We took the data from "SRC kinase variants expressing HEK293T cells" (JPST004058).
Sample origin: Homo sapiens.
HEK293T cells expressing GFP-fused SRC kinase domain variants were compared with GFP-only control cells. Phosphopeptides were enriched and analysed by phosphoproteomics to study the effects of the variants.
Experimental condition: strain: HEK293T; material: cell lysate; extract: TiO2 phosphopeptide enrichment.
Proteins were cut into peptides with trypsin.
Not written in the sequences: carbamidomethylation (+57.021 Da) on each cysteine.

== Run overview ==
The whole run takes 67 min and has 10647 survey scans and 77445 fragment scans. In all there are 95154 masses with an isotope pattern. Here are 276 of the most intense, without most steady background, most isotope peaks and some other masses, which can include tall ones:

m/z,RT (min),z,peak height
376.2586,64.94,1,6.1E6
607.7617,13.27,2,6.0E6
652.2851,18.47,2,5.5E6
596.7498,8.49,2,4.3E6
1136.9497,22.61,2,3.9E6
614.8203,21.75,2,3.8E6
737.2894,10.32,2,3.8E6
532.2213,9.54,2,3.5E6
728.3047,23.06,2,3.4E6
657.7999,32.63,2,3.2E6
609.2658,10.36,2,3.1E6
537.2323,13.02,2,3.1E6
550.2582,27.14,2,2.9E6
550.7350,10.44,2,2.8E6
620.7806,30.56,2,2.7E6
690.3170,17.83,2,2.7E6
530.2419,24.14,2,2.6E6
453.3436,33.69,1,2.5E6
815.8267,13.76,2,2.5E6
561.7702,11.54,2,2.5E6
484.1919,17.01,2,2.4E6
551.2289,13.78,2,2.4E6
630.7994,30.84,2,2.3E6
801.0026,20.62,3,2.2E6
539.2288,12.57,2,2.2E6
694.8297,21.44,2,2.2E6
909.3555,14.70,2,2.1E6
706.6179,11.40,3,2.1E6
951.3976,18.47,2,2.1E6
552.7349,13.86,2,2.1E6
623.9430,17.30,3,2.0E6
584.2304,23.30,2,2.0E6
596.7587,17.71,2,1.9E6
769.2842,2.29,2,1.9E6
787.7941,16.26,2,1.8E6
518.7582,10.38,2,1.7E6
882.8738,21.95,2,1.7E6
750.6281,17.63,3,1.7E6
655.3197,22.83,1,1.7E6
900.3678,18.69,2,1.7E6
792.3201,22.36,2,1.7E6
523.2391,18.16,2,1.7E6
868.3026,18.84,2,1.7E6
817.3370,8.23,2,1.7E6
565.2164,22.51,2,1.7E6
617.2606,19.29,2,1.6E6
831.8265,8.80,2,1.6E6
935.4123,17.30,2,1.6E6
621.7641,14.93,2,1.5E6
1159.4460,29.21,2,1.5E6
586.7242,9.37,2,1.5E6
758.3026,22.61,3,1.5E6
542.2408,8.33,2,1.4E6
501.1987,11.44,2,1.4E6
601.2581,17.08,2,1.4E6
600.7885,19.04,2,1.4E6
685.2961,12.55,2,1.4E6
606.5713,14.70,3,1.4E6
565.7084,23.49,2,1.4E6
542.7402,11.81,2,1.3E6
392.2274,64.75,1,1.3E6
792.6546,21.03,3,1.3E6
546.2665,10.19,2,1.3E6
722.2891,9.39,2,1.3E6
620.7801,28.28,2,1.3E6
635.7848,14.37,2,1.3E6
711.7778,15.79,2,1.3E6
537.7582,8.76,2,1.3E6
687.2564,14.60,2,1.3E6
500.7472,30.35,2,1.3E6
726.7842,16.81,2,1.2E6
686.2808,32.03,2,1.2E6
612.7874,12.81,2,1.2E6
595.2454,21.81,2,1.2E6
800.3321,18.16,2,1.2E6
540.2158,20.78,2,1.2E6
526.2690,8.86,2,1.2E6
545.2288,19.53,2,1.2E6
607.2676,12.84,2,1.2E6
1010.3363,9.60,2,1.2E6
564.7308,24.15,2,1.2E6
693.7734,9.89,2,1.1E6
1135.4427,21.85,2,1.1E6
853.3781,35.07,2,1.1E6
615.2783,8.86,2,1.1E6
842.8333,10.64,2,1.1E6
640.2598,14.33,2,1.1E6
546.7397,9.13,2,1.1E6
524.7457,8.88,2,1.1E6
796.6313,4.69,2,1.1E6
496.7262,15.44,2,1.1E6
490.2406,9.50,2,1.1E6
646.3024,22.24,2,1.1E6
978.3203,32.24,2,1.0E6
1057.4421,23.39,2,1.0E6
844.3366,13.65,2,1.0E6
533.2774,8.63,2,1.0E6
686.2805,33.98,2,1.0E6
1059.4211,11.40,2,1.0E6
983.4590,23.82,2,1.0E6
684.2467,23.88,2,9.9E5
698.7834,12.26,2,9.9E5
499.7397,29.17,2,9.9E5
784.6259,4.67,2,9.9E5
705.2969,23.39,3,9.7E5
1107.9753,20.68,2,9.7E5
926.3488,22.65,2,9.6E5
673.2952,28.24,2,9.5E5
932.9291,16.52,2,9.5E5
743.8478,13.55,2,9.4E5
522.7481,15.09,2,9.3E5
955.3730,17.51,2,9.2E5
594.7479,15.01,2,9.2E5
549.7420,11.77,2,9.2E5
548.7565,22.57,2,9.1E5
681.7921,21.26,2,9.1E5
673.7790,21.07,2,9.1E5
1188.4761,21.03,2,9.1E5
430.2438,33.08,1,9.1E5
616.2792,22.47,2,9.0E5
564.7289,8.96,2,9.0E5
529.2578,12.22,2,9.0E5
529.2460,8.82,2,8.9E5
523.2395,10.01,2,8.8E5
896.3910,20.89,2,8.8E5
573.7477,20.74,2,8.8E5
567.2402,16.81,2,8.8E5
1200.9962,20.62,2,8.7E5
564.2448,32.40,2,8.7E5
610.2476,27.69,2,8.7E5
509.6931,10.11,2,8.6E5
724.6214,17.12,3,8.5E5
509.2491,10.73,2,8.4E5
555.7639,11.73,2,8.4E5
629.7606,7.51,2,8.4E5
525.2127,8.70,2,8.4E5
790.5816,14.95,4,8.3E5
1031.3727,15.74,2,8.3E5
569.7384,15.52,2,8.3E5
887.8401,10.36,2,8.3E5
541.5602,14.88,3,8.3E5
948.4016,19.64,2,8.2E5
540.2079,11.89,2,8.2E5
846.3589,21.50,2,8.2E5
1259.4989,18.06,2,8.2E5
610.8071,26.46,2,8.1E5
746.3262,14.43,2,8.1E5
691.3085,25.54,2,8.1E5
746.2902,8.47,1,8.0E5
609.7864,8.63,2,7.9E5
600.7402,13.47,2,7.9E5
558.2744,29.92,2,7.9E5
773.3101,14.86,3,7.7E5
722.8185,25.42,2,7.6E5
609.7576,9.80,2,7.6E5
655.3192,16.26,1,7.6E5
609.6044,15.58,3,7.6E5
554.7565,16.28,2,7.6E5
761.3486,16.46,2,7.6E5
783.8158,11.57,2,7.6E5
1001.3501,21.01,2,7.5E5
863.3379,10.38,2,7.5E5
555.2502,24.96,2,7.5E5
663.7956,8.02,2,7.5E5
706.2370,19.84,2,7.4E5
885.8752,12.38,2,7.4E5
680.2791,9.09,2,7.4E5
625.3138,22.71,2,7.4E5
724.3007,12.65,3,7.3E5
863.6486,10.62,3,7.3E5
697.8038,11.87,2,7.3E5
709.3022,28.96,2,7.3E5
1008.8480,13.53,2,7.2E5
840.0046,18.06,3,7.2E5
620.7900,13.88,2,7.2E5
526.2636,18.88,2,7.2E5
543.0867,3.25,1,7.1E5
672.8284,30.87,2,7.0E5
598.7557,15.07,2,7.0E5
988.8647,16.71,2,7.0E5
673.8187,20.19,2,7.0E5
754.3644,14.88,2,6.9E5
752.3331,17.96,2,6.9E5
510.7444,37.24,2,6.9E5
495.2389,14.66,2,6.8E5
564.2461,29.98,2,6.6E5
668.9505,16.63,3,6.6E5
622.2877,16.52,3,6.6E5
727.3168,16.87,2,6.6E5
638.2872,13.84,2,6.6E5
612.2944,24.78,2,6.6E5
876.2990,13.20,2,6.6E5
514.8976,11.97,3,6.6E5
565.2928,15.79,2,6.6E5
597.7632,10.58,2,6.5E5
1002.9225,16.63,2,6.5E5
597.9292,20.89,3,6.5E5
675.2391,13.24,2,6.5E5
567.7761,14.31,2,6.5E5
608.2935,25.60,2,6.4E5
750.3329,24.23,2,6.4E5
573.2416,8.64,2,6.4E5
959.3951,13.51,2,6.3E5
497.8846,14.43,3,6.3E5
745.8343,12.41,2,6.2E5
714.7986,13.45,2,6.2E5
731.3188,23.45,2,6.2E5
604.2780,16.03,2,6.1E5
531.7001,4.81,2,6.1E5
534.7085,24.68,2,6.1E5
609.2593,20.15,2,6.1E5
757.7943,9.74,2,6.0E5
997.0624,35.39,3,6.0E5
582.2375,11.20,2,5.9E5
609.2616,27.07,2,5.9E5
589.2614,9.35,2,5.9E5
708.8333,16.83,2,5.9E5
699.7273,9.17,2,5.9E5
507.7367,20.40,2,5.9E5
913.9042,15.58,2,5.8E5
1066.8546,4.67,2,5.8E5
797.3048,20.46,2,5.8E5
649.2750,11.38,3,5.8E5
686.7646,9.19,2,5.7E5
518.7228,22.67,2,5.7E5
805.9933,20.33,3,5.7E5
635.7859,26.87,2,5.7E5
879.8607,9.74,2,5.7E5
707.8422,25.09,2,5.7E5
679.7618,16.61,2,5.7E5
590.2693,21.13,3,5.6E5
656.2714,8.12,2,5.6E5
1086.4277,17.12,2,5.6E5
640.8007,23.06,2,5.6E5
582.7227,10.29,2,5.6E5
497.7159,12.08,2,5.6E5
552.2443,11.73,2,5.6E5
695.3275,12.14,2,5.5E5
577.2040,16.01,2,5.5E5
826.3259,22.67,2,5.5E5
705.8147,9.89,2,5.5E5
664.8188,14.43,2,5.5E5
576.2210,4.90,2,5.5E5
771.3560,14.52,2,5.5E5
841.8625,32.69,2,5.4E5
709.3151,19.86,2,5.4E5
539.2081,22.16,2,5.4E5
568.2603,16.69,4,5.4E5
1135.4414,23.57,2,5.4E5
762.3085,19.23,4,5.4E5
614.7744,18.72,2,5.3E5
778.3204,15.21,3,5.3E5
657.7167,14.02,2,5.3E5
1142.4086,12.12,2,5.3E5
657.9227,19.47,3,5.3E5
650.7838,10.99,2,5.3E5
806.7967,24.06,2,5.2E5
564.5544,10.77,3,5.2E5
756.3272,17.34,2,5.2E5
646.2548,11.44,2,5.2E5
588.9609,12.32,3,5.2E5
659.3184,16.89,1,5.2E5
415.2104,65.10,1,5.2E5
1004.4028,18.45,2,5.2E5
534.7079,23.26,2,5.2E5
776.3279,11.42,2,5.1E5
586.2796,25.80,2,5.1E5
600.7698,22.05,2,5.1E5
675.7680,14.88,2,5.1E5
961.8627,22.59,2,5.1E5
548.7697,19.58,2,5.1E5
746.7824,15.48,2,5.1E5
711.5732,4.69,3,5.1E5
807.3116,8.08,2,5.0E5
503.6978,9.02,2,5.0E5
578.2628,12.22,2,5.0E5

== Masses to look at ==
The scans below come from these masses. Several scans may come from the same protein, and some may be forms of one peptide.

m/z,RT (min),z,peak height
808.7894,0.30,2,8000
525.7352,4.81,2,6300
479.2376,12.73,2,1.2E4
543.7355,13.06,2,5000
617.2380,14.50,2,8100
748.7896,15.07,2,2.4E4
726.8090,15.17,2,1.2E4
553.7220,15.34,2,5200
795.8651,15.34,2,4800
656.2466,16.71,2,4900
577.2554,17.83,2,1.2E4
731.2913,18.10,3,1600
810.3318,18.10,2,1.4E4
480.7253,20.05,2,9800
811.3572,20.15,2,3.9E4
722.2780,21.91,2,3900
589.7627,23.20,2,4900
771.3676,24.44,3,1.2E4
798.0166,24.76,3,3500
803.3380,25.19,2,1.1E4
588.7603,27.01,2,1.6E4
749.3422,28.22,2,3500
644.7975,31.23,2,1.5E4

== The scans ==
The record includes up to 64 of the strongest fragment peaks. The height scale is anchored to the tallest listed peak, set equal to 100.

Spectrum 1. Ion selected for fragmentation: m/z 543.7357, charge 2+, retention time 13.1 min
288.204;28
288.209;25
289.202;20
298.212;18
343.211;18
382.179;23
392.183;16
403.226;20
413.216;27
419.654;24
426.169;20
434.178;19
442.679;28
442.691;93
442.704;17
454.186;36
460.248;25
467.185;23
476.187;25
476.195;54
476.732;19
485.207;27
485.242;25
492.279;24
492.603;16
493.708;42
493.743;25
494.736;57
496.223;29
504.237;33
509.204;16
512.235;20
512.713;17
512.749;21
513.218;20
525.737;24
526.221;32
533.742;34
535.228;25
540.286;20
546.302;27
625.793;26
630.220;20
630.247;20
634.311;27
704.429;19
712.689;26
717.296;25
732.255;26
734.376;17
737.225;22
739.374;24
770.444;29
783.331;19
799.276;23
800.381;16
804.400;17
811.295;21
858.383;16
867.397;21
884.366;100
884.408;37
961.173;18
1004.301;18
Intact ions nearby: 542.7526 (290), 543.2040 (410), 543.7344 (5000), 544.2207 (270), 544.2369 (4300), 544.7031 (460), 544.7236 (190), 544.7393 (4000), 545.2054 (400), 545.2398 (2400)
Peak labels: y2+ (288.204) | y3+ (403.226) | y6-NH3++ (434.178) | y6++ (442.691) | precursor-NH3++ (535.228) | y4+ (540.286) | y5+ (783.331) | b6+ (799.276) | y6+ (884.366)
Top hit: TTTY(+79.97)HDLR - secure, 99%
From: Msx2-interacting protein (SPEN, Q96T58)

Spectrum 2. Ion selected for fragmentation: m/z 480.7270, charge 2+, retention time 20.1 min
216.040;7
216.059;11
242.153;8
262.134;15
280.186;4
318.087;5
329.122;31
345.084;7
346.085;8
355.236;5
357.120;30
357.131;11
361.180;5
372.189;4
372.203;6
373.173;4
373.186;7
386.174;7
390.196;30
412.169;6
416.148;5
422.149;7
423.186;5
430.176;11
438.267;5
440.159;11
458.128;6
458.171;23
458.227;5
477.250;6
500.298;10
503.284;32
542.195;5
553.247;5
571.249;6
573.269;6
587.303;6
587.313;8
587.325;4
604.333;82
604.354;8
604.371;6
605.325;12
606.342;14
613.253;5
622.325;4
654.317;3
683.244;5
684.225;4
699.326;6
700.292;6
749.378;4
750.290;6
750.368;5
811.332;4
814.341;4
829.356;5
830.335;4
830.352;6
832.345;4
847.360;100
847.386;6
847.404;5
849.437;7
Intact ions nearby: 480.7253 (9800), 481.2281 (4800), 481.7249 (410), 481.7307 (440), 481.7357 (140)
Peak labels: a2+ (329.122) | internal-Y(+79.97)T (345.084) | b2+ (357.120) | y3-H2O+ (372.189) | y3-NH3+ (373.173) | y3+ (390.196) | a3+ (430.176) | b3-H2O+ (440.159) | b3+ (458.171) | internal-TLQD (458.227) | y4+ (503.284) | b4-H2O+ (553.247) | b4+ (571.249) | y5-NH3+ (587.303) | y5+ (604.333) | b6+ (814.341) | y6-H2O+ (829.356) | y6-NH3+ (830.335) | y6+ (847.360)
Top hit: LY(+79.97)TLQDK - secure, 99%
From: Fatty acid synthase (FASN, P49327)

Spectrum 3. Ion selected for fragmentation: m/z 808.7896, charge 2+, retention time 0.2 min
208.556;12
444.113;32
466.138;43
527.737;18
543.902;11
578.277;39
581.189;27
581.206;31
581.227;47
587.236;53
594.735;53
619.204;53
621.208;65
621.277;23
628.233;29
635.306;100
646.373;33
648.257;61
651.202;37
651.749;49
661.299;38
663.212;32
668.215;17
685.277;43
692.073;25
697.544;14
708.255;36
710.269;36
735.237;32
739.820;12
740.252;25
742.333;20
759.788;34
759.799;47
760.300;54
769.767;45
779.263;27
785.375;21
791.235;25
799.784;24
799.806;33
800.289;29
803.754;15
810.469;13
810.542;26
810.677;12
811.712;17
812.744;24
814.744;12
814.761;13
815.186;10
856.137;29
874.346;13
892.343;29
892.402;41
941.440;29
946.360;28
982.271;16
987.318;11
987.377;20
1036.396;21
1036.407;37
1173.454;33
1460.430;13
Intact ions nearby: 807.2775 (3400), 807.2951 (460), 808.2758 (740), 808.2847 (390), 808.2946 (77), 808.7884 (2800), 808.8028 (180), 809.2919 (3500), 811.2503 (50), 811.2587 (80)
Peak labels: b3+ (444.113) | y4+ (578.277) | y9++ (587.236) | y5+ (635.306) | y10++ (651.749) | b5+ (668.215) | precursor-H3PO4++ (759.799) | precursor-H3PO4++ iso1 (760.300) | precursor-H2O++ (799.784) | precursor-H2O++ iso1 (800.289) | b7+ (982.271) | y8+ (1036.396) | y9+ (1173.454)
Top hit: AY(+79.97)EHSAY(+79.97)GHHER - secure, 99%
From: Msx2-interacting protein (SPEN, Q96T58)

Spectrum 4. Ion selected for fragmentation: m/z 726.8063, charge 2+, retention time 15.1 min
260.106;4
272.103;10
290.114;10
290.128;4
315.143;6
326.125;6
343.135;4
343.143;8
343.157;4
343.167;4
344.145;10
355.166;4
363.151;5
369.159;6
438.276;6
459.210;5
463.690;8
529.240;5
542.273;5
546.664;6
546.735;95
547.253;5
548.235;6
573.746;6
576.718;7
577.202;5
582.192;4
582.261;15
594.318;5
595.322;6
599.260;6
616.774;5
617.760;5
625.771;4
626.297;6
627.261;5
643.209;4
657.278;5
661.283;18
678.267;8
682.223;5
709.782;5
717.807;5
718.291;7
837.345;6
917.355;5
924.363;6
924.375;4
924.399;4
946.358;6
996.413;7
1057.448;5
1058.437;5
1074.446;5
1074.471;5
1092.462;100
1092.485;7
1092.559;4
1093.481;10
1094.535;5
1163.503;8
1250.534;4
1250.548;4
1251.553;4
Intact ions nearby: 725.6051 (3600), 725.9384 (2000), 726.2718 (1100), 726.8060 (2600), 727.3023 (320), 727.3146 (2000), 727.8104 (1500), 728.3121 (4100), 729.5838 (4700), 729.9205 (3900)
Peak labels: b3-H2O+ (272.103) | b3+ (290.114) | b4-H2O+ (343.143) | b6+ (529.240) | y10++ (546.735) | y11-NH3++ (573.746) | y11++ (582.261) | y6+ (594.318) | y12-H2O++ (616.774) | y12++ (625.771) | y13++ (661.283) | precursor-H2O++ (717.807) | precursor-NH3++ (718.291) | y7+ (837.345) | y8+ (924.375) | y10-H2O+ (1074.446) | y10+ (1092.462) | y11+ (1163.503) | y12+ (1250.534)
Top hit: MASAPASY(+79.97)GSTTTK - secure, 99%
From: Sec1 family domain-containing protein 1 (SCFD1, Q8WVM8)

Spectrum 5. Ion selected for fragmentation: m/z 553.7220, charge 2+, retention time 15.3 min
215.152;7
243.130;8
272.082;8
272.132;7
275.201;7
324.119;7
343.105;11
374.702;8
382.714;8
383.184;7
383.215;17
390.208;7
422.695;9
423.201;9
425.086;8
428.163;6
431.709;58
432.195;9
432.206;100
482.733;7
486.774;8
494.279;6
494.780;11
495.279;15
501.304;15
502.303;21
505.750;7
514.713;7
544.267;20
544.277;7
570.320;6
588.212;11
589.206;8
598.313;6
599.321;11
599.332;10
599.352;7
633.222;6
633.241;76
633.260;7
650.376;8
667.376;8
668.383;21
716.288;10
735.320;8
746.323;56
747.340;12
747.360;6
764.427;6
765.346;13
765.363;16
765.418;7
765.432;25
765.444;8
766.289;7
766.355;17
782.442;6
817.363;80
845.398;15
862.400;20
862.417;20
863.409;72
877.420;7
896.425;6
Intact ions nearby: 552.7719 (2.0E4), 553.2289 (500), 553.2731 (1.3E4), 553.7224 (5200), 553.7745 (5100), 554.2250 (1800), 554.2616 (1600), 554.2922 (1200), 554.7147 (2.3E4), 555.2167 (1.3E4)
Peak labels: y2-NH3+ (272.132) | b3-H2O+ (343.105) | y3+ (390.208) | y4+ (633.241) | y5+ (746.323) | y6+ (817.363)
Top hit: ECAIY(+79.97)TNR - secure, 98%
From: Sperm-associated antigen 1 (SPAG1, Q07617)

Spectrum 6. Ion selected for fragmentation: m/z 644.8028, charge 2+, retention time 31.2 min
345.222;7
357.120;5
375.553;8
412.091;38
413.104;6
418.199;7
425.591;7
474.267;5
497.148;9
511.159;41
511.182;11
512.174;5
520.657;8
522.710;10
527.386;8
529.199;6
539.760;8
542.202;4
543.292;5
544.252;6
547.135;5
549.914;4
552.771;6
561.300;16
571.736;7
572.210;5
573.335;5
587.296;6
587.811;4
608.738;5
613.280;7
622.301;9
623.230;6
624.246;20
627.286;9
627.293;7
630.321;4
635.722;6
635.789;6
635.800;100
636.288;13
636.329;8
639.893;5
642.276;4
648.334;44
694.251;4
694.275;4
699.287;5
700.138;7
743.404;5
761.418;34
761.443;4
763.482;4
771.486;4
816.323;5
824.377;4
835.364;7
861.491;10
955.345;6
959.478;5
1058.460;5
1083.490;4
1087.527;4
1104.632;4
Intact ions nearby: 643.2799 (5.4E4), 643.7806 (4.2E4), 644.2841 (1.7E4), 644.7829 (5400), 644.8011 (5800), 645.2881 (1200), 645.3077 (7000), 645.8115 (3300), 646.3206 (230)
Peak labels: b3-NH3+ (412.091) | y4+ (474.267) | b4-NH3+ (511.159) | y5-H2O+ (543.292) | y5+ (561.300) | b5-NH3+ (624.246) | y6-H2O+ (630.321) | precursor-H2O++ (635.800) | precursor-NH3++ (636.288) | y6+ (648.334) | y7-H2O+ (743.404) | y7+ (761.418)
Top hit: QGY(+79.97)VLSSIEGR - probable, 90%
From: Mitotic checkpoint protein BUB3 (BUB3, O43684)

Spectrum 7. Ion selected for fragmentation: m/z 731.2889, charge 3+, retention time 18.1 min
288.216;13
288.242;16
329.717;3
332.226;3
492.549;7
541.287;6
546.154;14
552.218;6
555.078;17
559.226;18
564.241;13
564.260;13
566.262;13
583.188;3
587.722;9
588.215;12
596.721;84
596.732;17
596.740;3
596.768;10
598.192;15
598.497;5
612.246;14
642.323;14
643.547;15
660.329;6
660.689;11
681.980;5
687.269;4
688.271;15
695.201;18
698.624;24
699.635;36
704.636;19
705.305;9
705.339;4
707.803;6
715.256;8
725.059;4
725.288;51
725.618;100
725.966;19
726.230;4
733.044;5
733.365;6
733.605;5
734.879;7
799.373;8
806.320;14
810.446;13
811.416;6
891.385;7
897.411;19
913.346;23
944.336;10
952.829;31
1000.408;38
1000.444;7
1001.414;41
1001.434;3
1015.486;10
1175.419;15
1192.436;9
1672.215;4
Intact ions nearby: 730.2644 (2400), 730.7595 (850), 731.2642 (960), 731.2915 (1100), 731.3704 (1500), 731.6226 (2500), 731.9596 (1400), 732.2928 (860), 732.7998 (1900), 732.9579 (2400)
Peak labels: b4+ (564.241) | b8-H2O++ (587.722) | b8-NH3++ (588.215) | b8++ (596.721) | internal-PY(+79.97)EQ (598.192) | y5-H2O+ (642.323) | y5+ (660.329) | y14+++ (688.271) | precursor-H3PO4+++ (698.624) | precursor-H2O+++ (725.288) | precursor-NH3+++ (725.618) | b13++ (952.829) | y7+ (1000.408) | y7+ iso1 (1001.414) | b8-NH3+ (1175.419) | b8+ (1192.436)
Top hit: EYRDY(+79.97)RNDPY(+79.97)EQDIR - favoured, 75%; alternatively EY(+79.97)RDYRNDPY(+79.97)EQDIR - outside chance, 15%
From: Msx2-interacting protein (SPEN, Q96T58)

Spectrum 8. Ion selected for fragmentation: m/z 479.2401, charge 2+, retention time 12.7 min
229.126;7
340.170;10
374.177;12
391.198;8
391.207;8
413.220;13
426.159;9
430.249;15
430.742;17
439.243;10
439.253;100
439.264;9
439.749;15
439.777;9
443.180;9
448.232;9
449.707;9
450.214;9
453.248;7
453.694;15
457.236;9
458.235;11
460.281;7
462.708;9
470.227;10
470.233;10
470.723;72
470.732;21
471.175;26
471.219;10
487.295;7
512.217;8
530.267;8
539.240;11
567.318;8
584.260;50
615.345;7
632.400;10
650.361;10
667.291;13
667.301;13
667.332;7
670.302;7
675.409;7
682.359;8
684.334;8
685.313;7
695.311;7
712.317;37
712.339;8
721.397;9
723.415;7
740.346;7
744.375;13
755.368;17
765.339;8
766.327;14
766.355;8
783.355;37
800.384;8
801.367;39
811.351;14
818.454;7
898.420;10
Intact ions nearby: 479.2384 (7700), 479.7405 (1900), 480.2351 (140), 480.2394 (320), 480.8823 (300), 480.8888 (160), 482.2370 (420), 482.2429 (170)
Peak labels: y2-NH3+ (229.126) | precursor-H3PO4++ (430.249) | a3+ (443.180) | precursor-H2O++ (470.233) | precursor-NH3++ (470.723) | b3+ (471.175) | y4+ (487.295) | b4+ (584.260) | b5+ (712.317) | b6-H2O+ (765.339) | b6-NH3+ (766.327) | b6+ (783.355) | y6+ (801.367)
Top hit: RAY(+79.97)LQAR - probable, 95%
From: Fatty acid synthase (FASN, P49327)

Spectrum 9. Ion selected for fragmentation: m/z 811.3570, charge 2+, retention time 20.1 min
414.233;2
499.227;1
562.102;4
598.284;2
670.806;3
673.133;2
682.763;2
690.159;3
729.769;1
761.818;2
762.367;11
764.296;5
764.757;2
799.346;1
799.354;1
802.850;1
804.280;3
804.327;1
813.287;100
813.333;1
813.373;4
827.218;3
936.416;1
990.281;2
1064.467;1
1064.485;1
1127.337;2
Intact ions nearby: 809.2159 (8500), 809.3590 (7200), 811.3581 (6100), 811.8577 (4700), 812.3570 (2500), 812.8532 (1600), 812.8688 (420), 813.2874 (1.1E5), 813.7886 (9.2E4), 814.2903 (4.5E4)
Peak labels: b4+ (414.233) | b6-H3PO4+ (598.284) | y13++ (761.818) | precursor-H3PO4++ (762.367) | precursor-NH3++ (802.850)
Top hit: VGKEDS(+79.97)SSTEFVEK - outside chance, 30%; alternatively VGKEDSSS(+79.97)TEFVEK - outside chance, 15%; alternatively VGKEDSS(+79.97)STEFVEK - outside chance, 10%; alternatively VGKEDSSST(+79.97)EFVEK - outside chance, 5%; alternatively other - uncertain, 40%
From: Sorting nexin-2 (SNX2, O60749), if the peptide is right

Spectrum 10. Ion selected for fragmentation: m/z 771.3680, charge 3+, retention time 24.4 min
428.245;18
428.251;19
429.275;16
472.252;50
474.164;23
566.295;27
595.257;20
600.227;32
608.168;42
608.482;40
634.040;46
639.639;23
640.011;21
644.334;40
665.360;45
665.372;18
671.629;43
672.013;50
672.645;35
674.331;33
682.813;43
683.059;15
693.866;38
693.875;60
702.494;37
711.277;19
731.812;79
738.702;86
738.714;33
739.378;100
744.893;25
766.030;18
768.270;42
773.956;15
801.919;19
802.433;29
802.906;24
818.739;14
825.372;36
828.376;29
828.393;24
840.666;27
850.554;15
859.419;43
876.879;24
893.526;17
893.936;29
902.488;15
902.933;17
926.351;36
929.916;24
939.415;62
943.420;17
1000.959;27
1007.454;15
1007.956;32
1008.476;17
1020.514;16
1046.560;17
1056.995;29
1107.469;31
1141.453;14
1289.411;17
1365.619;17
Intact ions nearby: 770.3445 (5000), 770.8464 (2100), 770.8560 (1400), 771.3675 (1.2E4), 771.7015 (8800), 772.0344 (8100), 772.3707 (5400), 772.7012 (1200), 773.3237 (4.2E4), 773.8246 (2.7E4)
Peak labels: y4+ (428.251) | b5+ (566.295) | y5+ (595.257) | b12++ (644.334) | b6+ (665.360) | y13-H3PO4++ (682.813) | b13++ (693.875) | y13++ (731.812) | precursor-H3PO4+++ (738.702) | b15++ (801.919) | y8-H3PO4+ (828.376) | b16++ (859.419) | b17-H3PO4++ (893.936) | y8+ (926.351) | y17-NH3++ (929.916)
Top hit: SLVHEVGKPPQDVTDDS(+79.97)PPSK - probable, 90%
From: Msx2-interacting protein (SPEN, Q96T58)

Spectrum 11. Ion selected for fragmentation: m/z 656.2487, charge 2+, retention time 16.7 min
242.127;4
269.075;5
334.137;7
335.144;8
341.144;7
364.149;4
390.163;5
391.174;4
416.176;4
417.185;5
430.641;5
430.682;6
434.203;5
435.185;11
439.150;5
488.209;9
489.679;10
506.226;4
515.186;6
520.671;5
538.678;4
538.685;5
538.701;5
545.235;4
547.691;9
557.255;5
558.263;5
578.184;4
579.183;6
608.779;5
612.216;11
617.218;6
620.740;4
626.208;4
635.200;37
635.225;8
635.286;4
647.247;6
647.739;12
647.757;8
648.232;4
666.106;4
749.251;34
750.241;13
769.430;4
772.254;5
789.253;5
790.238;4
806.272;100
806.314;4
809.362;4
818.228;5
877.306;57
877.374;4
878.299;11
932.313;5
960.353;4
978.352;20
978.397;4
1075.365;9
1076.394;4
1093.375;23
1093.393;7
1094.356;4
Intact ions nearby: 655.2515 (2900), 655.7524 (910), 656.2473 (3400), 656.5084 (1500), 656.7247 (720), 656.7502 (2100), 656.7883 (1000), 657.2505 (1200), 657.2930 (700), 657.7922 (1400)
Peak labels: b3+ (334.137) | y2+ (335.144) | internal-FDT (364.149) | b4-H2O+ (417.185) | y7-NH3++ (430.641) | b4+ (435.185) | y7++ (439.150) | b5-H2O+ (488.209) | y8++ (489.679) | b5+ (506.226) | y9-NH3++ (538.678) | b6-H2O+ (545.235) | y3+ (578.184) | y10-NH3++ (612.216) | y4+ (635.200) | precursor-H2O++ (647.247) | precursor-NH3++ (647.739) | y5+ (749.251) | y6-NH3+ (789.253) | y6+ (806.272) | y7+ (877.306) | y8-H2O+ (960.353) | y8+ (978.352) | y9-H2O+ (1075.365) | y9+ (1093.375)
Top hit: AFDTAGNGY(+79.97)CR - secure, 99%
From: Fatty acid synthase (FASN, P49327)

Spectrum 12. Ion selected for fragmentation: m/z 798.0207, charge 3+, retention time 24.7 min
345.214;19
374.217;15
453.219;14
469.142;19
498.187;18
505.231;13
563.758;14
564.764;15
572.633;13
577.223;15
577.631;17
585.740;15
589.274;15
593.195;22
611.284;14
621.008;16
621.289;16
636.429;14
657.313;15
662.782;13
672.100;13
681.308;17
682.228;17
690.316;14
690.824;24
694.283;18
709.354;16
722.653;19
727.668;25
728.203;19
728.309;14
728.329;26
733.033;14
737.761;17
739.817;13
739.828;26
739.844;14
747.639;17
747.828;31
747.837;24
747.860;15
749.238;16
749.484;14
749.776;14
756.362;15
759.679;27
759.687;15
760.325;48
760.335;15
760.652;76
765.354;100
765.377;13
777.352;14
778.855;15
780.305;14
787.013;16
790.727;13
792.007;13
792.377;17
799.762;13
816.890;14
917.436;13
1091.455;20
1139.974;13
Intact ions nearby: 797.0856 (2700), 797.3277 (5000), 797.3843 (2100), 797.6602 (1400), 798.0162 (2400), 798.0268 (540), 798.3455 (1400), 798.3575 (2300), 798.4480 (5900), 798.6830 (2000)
Peak labels: y3+ (345.214) | y12-H3PO4++ (739.844) | y19+++ (760.325) | precursor-H3PO4+++ (765.354) | precursor-H2O+++ (792.007) | y18++ (1091.455) | y19++ (1139.974)
Top hit: IPSTENSSQEIS(+79.97)VEERT(+79.97)PTK - outside chance, 15%; alternatively IPSTENS(+79.97)SQEISVEERT(+79.97)PTK - outside chance, 5%; alternatively IPSTENS(+79.97)SQEIS(+79.97)VEERTPTK - outside chance, 5%; alternatively other - favoured, 75%
From: Msx2-interacting protein (SPEN, Q96T58), if the peptide is right

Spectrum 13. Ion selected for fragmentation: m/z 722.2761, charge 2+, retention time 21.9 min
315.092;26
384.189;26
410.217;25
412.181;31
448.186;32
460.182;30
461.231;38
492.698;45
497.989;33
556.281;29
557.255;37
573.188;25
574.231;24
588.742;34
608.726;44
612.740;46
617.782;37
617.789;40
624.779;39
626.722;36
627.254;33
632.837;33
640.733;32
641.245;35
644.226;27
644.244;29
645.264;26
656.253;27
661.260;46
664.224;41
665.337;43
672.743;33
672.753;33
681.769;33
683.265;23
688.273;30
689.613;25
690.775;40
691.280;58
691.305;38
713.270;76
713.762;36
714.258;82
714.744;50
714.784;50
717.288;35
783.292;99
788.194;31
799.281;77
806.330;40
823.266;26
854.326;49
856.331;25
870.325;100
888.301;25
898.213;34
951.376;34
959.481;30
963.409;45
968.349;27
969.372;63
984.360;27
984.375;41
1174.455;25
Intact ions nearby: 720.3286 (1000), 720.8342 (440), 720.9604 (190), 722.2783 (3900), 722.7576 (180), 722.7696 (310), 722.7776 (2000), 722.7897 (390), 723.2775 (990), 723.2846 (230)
Peak labels: b5+ (460.182) | b6+ (574.231) | b7-H2O+ (627.254) | y10++ (644.226) | b7+ (645.264) | y11-NH3++ (664.224) | y11++ (672.743) | precursor-H2O++ (713.270) | precursor-NH3++ (713.762) | y5+ (799.281) | y6+ (870.325) | b8+ (888.301) | y7+ (984.360)
Top hit: VGDGMNAY(+79.97)M(+15.99)AYR - probable, 90%; alternatively VGDGMNAYM(+15.99)AY(+79.97)R - outside chance, 10%
From: Sorting nexin-2 (SNX2, O60749)

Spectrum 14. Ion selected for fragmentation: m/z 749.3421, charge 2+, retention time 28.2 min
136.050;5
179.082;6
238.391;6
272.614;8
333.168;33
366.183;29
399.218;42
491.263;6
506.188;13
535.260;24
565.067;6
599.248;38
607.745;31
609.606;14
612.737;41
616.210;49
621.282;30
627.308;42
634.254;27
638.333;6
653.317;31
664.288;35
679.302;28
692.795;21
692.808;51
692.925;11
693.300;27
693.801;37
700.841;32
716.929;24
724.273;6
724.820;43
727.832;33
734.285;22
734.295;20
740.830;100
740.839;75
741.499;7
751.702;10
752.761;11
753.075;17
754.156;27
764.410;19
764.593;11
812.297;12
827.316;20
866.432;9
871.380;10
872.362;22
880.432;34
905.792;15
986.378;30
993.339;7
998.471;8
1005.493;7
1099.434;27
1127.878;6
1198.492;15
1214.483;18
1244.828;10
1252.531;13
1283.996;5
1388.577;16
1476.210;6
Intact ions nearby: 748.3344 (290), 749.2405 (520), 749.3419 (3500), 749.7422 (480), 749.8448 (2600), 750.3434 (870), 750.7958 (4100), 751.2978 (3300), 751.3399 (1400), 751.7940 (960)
Peak labels: b4+ (399.218) | y9++ (607.745) | y4-NH3+ (616.210) | y10++ (664.288) | y11++ (692.795) | y11++ iso1 (693.300) | y11++ iso2 (693.801) | y5+ (734.285) | precursor-NH3++ (740.830) | y7+ (986.378) | y9+ (1214.483)
Top hit: IGIDIDHTQSY(+79.97)R - secure, 98%
From: Msx2-interacting protein (SPEN, Q96T58)

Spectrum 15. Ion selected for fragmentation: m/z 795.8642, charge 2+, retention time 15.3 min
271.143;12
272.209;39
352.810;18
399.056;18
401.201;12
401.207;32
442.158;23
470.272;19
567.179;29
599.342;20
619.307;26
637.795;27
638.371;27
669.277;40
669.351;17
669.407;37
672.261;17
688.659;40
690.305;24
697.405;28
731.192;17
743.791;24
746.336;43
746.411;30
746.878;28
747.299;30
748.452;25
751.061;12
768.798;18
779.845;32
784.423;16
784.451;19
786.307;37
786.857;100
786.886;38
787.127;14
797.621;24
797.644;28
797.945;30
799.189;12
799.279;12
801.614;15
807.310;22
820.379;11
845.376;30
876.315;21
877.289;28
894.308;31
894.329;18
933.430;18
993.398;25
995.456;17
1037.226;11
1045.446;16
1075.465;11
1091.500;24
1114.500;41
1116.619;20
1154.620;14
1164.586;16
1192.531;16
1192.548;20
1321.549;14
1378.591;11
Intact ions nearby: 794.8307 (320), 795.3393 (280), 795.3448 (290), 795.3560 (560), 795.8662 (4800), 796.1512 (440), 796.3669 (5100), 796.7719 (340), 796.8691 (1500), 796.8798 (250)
Peak labels: b4+ (470.272) | a6+ (669.407) | b6+ (697.405) | precursor-H3PO4++ (746.878) | b7+ (784.423) | precursor-H2O++ (786.857) | y6+ (807.310) | y7-H2O+ (876.315) | y7-NH3+ (877.289) | y7+ (894.329) | y8+ (993.398) | b9+ (1114.500) | y11+ (1321.549)
Top hit: RLAEQVSSY(+79.97)NESK - probable, 95%
From: GPALPP motifs-containing protein 1 (GPALPP1, Q8IXQ4)

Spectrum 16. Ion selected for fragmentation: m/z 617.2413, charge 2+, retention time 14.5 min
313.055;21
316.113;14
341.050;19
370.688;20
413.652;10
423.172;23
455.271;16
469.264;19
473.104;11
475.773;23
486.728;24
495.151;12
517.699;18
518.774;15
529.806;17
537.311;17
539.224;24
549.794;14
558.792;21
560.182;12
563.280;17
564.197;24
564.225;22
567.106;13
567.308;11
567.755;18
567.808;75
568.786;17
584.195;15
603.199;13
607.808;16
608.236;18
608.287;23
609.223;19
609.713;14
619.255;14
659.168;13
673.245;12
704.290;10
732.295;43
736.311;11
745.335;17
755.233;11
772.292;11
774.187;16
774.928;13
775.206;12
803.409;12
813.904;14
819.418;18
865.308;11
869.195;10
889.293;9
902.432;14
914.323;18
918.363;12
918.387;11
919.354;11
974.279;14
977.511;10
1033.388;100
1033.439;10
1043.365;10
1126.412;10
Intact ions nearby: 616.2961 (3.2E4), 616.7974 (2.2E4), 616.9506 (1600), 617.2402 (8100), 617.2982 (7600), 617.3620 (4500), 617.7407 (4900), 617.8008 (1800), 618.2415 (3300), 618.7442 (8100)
Peak labels: b3+ (316.113) | precursor-H2O++ (608.236) | y5+ (732.295) | y7+ (918.363) | b8+ (974.279) | y8+ (1033.388)
Top hit: AEDGENY(+79.97)DIK - probable, 90%
From: Tubulin-specific chaperone A (TBCA, O75347)

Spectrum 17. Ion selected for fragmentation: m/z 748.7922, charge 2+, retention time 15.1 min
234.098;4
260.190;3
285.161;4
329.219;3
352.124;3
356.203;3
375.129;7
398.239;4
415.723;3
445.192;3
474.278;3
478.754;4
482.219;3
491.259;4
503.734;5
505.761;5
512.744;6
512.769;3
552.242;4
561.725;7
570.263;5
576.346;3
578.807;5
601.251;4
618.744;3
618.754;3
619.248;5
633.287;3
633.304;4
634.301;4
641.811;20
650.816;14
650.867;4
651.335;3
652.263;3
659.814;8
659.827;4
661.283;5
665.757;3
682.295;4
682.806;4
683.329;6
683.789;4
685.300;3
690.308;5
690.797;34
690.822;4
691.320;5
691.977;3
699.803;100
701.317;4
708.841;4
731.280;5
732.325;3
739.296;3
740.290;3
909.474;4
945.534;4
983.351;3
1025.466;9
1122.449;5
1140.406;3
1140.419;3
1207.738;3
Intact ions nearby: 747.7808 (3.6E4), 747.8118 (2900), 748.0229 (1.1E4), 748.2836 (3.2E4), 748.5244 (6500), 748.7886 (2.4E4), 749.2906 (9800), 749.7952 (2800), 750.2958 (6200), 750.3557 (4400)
Peak labels: y2+ (260.190) | y3-H3PO4+ (329.219) | b3+ (375.129) | y9-H3PO4++ (512.744) | y9++ (561.725) | y5+ (601.251) | y10++ (618.744) | y10++ iso1 (619.248) | precursor-H3PO4++ (699.803) | precursor-NH3++ (740.290) | b8+ (983.351) | y9+ (1122.449)
Top hit: MENPKES(+79.97)SSS(+79.97)LK - uncertain, 55%; alternatively MENPKES(+79.97)SS(+79.97)SLK - outside chance, 15%; alternatively MENPKESS(+79.97)SS(+79.97)LK - outside chance, 10%; alternatively other - outside chance, 20%
From: General transcription factor 3C polypeptide 1 (GTF3C1, Q12789), if the peptide is right

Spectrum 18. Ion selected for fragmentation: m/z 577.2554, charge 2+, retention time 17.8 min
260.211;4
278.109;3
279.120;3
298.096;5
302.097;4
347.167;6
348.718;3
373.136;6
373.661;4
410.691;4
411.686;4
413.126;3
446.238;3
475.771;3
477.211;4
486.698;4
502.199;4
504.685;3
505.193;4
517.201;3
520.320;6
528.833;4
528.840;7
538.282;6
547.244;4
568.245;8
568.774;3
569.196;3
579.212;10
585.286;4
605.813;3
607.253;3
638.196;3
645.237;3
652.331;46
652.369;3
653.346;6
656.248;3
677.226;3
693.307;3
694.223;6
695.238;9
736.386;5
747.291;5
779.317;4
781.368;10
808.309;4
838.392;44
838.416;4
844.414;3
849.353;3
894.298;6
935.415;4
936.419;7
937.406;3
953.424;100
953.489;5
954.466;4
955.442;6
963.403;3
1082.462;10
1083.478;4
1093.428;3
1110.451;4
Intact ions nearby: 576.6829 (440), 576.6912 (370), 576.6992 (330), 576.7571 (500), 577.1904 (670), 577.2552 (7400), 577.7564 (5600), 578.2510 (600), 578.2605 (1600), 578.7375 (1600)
Against scan 16, this peptide measures about 79.97 Da lighter. Shifted by that mass: that scan's b8+ to 894.298, y5+ to 652.331, y7+ to 838.392, y8+ to 953.424.
Peak labels: internal-EDG (302.097) | b4+ (373.136) | y7-H2O++ (410.691) | y8++ (477.211) | y4+ (538.282) | precursor-H2O++ (568.245) | y5+ (652.331) | y6+ (781.368) | y7+ (838.392) | b8+ (894.298) | y8-H2O+ (935.415) | y8+ (953.424) | y9+ (1082.462)
Top hit: AEDGENYDIK - secure, 99%
From: Tubulin-specific chaperone A (TBCA, O75347)

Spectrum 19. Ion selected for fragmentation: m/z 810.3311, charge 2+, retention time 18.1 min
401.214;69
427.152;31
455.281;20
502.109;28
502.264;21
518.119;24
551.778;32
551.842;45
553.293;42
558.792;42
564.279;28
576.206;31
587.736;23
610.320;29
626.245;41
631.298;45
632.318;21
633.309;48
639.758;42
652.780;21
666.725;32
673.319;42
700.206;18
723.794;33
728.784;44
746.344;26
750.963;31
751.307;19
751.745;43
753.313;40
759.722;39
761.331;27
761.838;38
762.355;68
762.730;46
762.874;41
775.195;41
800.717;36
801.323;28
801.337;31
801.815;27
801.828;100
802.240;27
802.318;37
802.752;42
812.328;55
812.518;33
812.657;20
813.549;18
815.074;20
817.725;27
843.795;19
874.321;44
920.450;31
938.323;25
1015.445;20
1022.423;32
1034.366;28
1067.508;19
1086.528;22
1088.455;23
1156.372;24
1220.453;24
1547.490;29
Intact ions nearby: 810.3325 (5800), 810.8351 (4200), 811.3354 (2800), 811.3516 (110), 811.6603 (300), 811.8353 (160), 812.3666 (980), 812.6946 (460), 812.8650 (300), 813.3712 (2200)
Peak labels: y3+ (401.214) | y4+ (502.264) | b3+ (518.119) | y9++ (551.778) | y5+ (631.298) | b5-H2O+ (700.206) | y6+ (746.344) | y11++ (753.313) | precursor-H3PO4++ (761.331) | precursor-H3PO4++ iso1 (761.838) | precursor-H2O++ (801.323) | precursor-NH3++ (801.815) | precursor-NH3++ iso1 (802.318) | b6+ (874.321)
Top hit: NY(+79.97)CSLRDETPER - probable, 90%; alternatively NYCS(+79.97)LRDETPER - outside chance, 5%
From: Msx2-interacting protein (SPEN, Q96T58)

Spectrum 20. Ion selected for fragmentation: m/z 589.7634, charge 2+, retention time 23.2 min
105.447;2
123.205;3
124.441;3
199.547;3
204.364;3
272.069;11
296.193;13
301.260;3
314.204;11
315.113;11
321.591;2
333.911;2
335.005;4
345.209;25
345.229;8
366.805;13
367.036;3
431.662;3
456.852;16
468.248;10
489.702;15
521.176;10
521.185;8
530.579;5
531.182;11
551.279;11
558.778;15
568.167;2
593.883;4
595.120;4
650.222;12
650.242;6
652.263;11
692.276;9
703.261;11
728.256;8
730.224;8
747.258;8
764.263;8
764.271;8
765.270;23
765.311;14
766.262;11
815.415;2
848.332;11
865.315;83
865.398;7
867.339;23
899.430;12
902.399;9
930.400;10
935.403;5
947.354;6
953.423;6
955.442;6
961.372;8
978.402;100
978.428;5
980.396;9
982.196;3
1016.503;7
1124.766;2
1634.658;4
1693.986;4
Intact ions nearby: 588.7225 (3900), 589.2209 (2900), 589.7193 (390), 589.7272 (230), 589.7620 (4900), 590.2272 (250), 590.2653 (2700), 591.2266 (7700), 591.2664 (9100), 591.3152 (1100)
Peak labels: b3-H2O+ (296.193) | b3+ (314.204) | y7++ (489.702) | y3+ (521.185) | y4+ (650.222) | y5+ (764.271) | y6+ (865.315) | y7-NH3+ (961.372) | y7+ (978.402)
Top hit: TVITNEY(+79.97)MK - secure, 99%
From: Phosphatidylinositol transfer protein alpha isoform (PITPNA, Q00169)

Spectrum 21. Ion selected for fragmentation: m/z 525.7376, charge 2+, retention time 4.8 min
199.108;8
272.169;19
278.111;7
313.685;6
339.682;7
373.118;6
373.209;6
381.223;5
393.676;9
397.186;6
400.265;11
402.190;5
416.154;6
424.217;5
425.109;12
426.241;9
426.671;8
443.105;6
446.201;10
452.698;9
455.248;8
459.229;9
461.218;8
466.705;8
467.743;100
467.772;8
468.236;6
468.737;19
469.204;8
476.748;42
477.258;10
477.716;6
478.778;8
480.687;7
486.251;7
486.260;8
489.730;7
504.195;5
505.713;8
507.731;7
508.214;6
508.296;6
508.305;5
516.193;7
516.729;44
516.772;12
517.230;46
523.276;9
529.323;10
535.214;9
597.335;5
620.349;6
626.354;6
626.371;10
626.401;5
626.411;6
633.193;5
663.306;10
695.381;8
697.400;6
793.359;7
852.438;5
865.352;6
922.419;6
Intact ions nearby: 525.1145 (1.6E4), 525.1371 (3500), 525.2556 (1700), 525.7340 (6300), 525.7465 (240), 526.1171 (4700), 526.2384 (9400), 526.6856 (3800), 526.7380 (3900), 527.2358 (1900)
Peak labels: y2+ (272.169) | y5++ (313.685) | y6++ (397.186) | y3+ (400.265) | b3+ (425.109) | y7-NH3++ (452.698) | y7++ (461.218) | precursor-H3PO4++ (476.748) | precursor-H2O++ (516.729) | precursor-NH3++ (517.230) | y5+ (626.354) | b5-H2O+ (633.193) | y6-H3PO4+ (695.381) | y6+ (793.359)
Top hit: EQS(+79.97)PEKPR - secure, 98%
From: Msx2-interacting protein (SPEN, Q96T58)

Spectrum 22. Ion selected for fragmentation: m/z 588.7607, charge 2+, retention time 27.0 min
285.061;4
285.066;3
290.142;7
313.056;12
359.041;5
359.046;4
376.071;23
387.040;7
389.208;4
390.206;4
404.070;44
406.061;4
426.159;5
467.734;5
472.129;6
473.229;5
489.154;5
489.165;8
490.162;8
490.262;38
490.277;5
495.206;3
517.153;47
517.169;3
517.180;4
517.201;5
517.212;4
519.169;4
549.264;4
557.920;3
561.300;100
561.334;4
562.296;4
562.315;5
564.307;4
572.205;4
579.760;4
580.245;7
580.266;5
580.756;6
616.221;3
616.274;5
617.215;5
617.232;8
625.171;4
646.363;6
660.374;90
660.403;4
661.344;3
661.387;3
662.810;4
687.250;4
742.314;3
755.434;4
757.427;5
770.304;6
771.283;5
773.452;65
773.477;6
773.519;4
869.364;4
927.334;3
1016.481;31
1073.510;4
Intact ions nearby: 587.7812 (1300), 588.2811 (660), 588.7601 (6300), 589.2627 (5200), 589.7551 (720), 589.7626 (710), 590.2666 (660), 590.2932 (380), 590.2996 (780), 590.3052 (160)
Peak labels: y2+ (290.142) | a2+ (376.071) | y3+ (389.208) | b2+ (404.070) | y4-NH3+ (473.229) | a3+ (489.154) | y4+ (490.262) | b3+ (517.153) | y5+ (561.300) | precursor-H2O++ (579.760) | precursor-NH3++ (580.245) | precursor-H2O++ iso1 (580.266) | b4+ (616.221) | y6+ (660.374) | b5+ (687.250) | y7-H2O+ (755.434) | b6-H2O+ (770.304) | y7+ (773.452) | b7-H2O+ (869.364) | y8+ (1016.481)
Top hit: CY(+79.97)IVATVDR - secure, 99%
From: rRNA-processing protein FCF1 homolog (FCF1, Q9Y324)

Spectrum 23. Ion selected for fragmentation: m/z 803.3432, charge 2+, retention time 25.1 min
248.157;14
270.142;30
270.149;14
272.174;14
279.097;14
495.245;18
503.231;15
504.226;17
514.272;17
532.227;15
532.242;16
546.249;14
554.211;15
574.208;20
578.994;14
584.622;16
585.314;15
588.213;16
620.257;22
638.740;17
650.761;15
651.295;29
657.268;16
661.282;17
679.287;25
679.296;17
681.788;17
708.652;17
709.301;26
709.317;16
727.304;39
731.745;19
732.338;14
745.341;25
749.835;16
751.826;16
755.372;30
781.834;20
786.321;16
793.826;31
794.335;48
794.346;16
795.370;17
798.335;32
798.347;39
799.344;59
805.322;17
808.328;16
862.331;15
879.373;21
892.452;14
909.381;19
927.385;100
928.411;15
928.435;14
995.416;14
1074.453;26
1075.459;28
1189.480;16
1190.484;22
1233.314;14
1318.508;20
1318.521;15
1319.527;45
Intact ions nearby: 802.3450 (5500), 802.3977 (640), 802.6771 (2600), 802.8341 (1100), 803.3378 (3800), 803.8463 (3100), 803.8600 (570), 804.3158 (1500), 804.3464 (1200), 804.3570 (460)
Peak labels: y2+ (248.157) | b3-H2O+ (270.142) | b5+ (532.227) | y10-H3PO4++ (546.249) | y11-H2O++ (650.761) | b6-H2O+ (661.282) | b6+ (679.296) | y12++ (709.301) | y6+ (727.304) | precursor-H2O++ (794.335) | y7+ (798.335) | b7+ (808.328) | b8+ (879.373) | y8-H2O+ (909.381) | y8+ (927.385) | y9+ (1074.453) | y9+ iso1 (1075.459) | y10+ (1189.480) | y10+ iso1 (1190.484) | y11+ (1318.521)
Top hit: STVEDFEANTS(+79.97)PTK - probable, 85%; alternatively STVEDFEANTSPT(+79.97)K - outside chance, 10%
From: Protein FAM171B (FAM171B, Q6P995)

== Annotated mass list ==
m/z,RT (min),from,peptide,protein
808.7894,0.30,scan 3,AY(+79.97)EHSAY(+79.97)GHHER,SPEN
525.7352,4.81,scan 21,EQS(+79.97)PEKPR,SPEN
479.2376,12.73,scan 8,RAY(+79.97)LQAR,FASN
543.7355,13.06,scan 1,TTTY(+79.97)HDLR,SPEN
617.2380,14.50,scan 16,AEDGENY(+79.97)DIK,TBCA
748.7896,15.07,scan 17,MENPKES(+79.97)SSS(+79.97)LK (uncertain),"GTF3C1, if the peptide is right"
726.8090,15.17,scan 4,MASAPASY(+79.97)GSTTTK,SCFD1
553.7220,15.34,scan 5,ECAIY(+79.97)TNR,SPAG1
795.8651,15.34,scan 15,RLAEQVSSY(+79.97)NESK,GPALPP1
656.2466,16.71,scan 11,AFDTAGNGY(+79.97)CR,FASN
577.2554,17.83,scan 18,AEDGENYDIK,TBCA
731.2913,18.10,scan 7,EYRDY(+79.97)RNDPY(+79.97)EQDIR (site uncertain),SPEN
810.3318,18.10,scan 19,NY(+79.97)CSLRDETPER (site uncertain),SPEN
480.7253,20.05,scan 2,LY(+79.97)TLQDK,FASN
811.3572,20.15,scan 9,VGKEDS(+79.97)SSTEFVEK (only a guess),"SNX2, if the peptide is right"
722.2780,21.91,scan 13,VGDGMNAY(+79.97)M(+15.99)AYR (site uncertain),SNX2
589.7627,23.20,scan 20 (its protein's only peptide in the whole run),TVITNEY(+79.97)MK,PITPNA (rests on one peptide)
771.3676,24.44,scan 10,SLVHEVGKPPQDVTDDS(+79.97)PPSK,SPEN
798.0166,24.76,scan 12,IPSTENSSQEIS(+79.97)VEERT(+79.97)PTK (only a guess),"SPEN, if the peptide is right"
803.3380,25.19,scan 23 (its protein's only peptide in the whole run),STVEDFEANTS(+79.97)PTK (site uncertain),FAM171B (rests on one peptide)
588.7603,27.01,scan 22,CY(+79.97)IVATVDR,FCF1
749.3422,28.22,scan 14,IGIDIDHTQSY(+79.97)R,SPEN
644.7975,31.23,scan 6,QGY(+79.97)VLSSIEGR,BUB3

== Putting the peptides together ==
- Scans 1, 3, 7, 10, 14, 19 and 21: 7 peptides of Msx2-interacting protein (SPEN, Q96T58). These scans cover residues 143-154, 448-455, 679-693, 845-852, 1132-1143, 1159-1170 and 1206-1226 of its 3664 residues. Scan 12 may belong here too.
- Scans 2, 8 and 11: 3 peptides of Fatty acid synthase (FASN, P49327). These scans cover residues 214-224, 1066-1072 and 1705-1711 of its 2511 residues.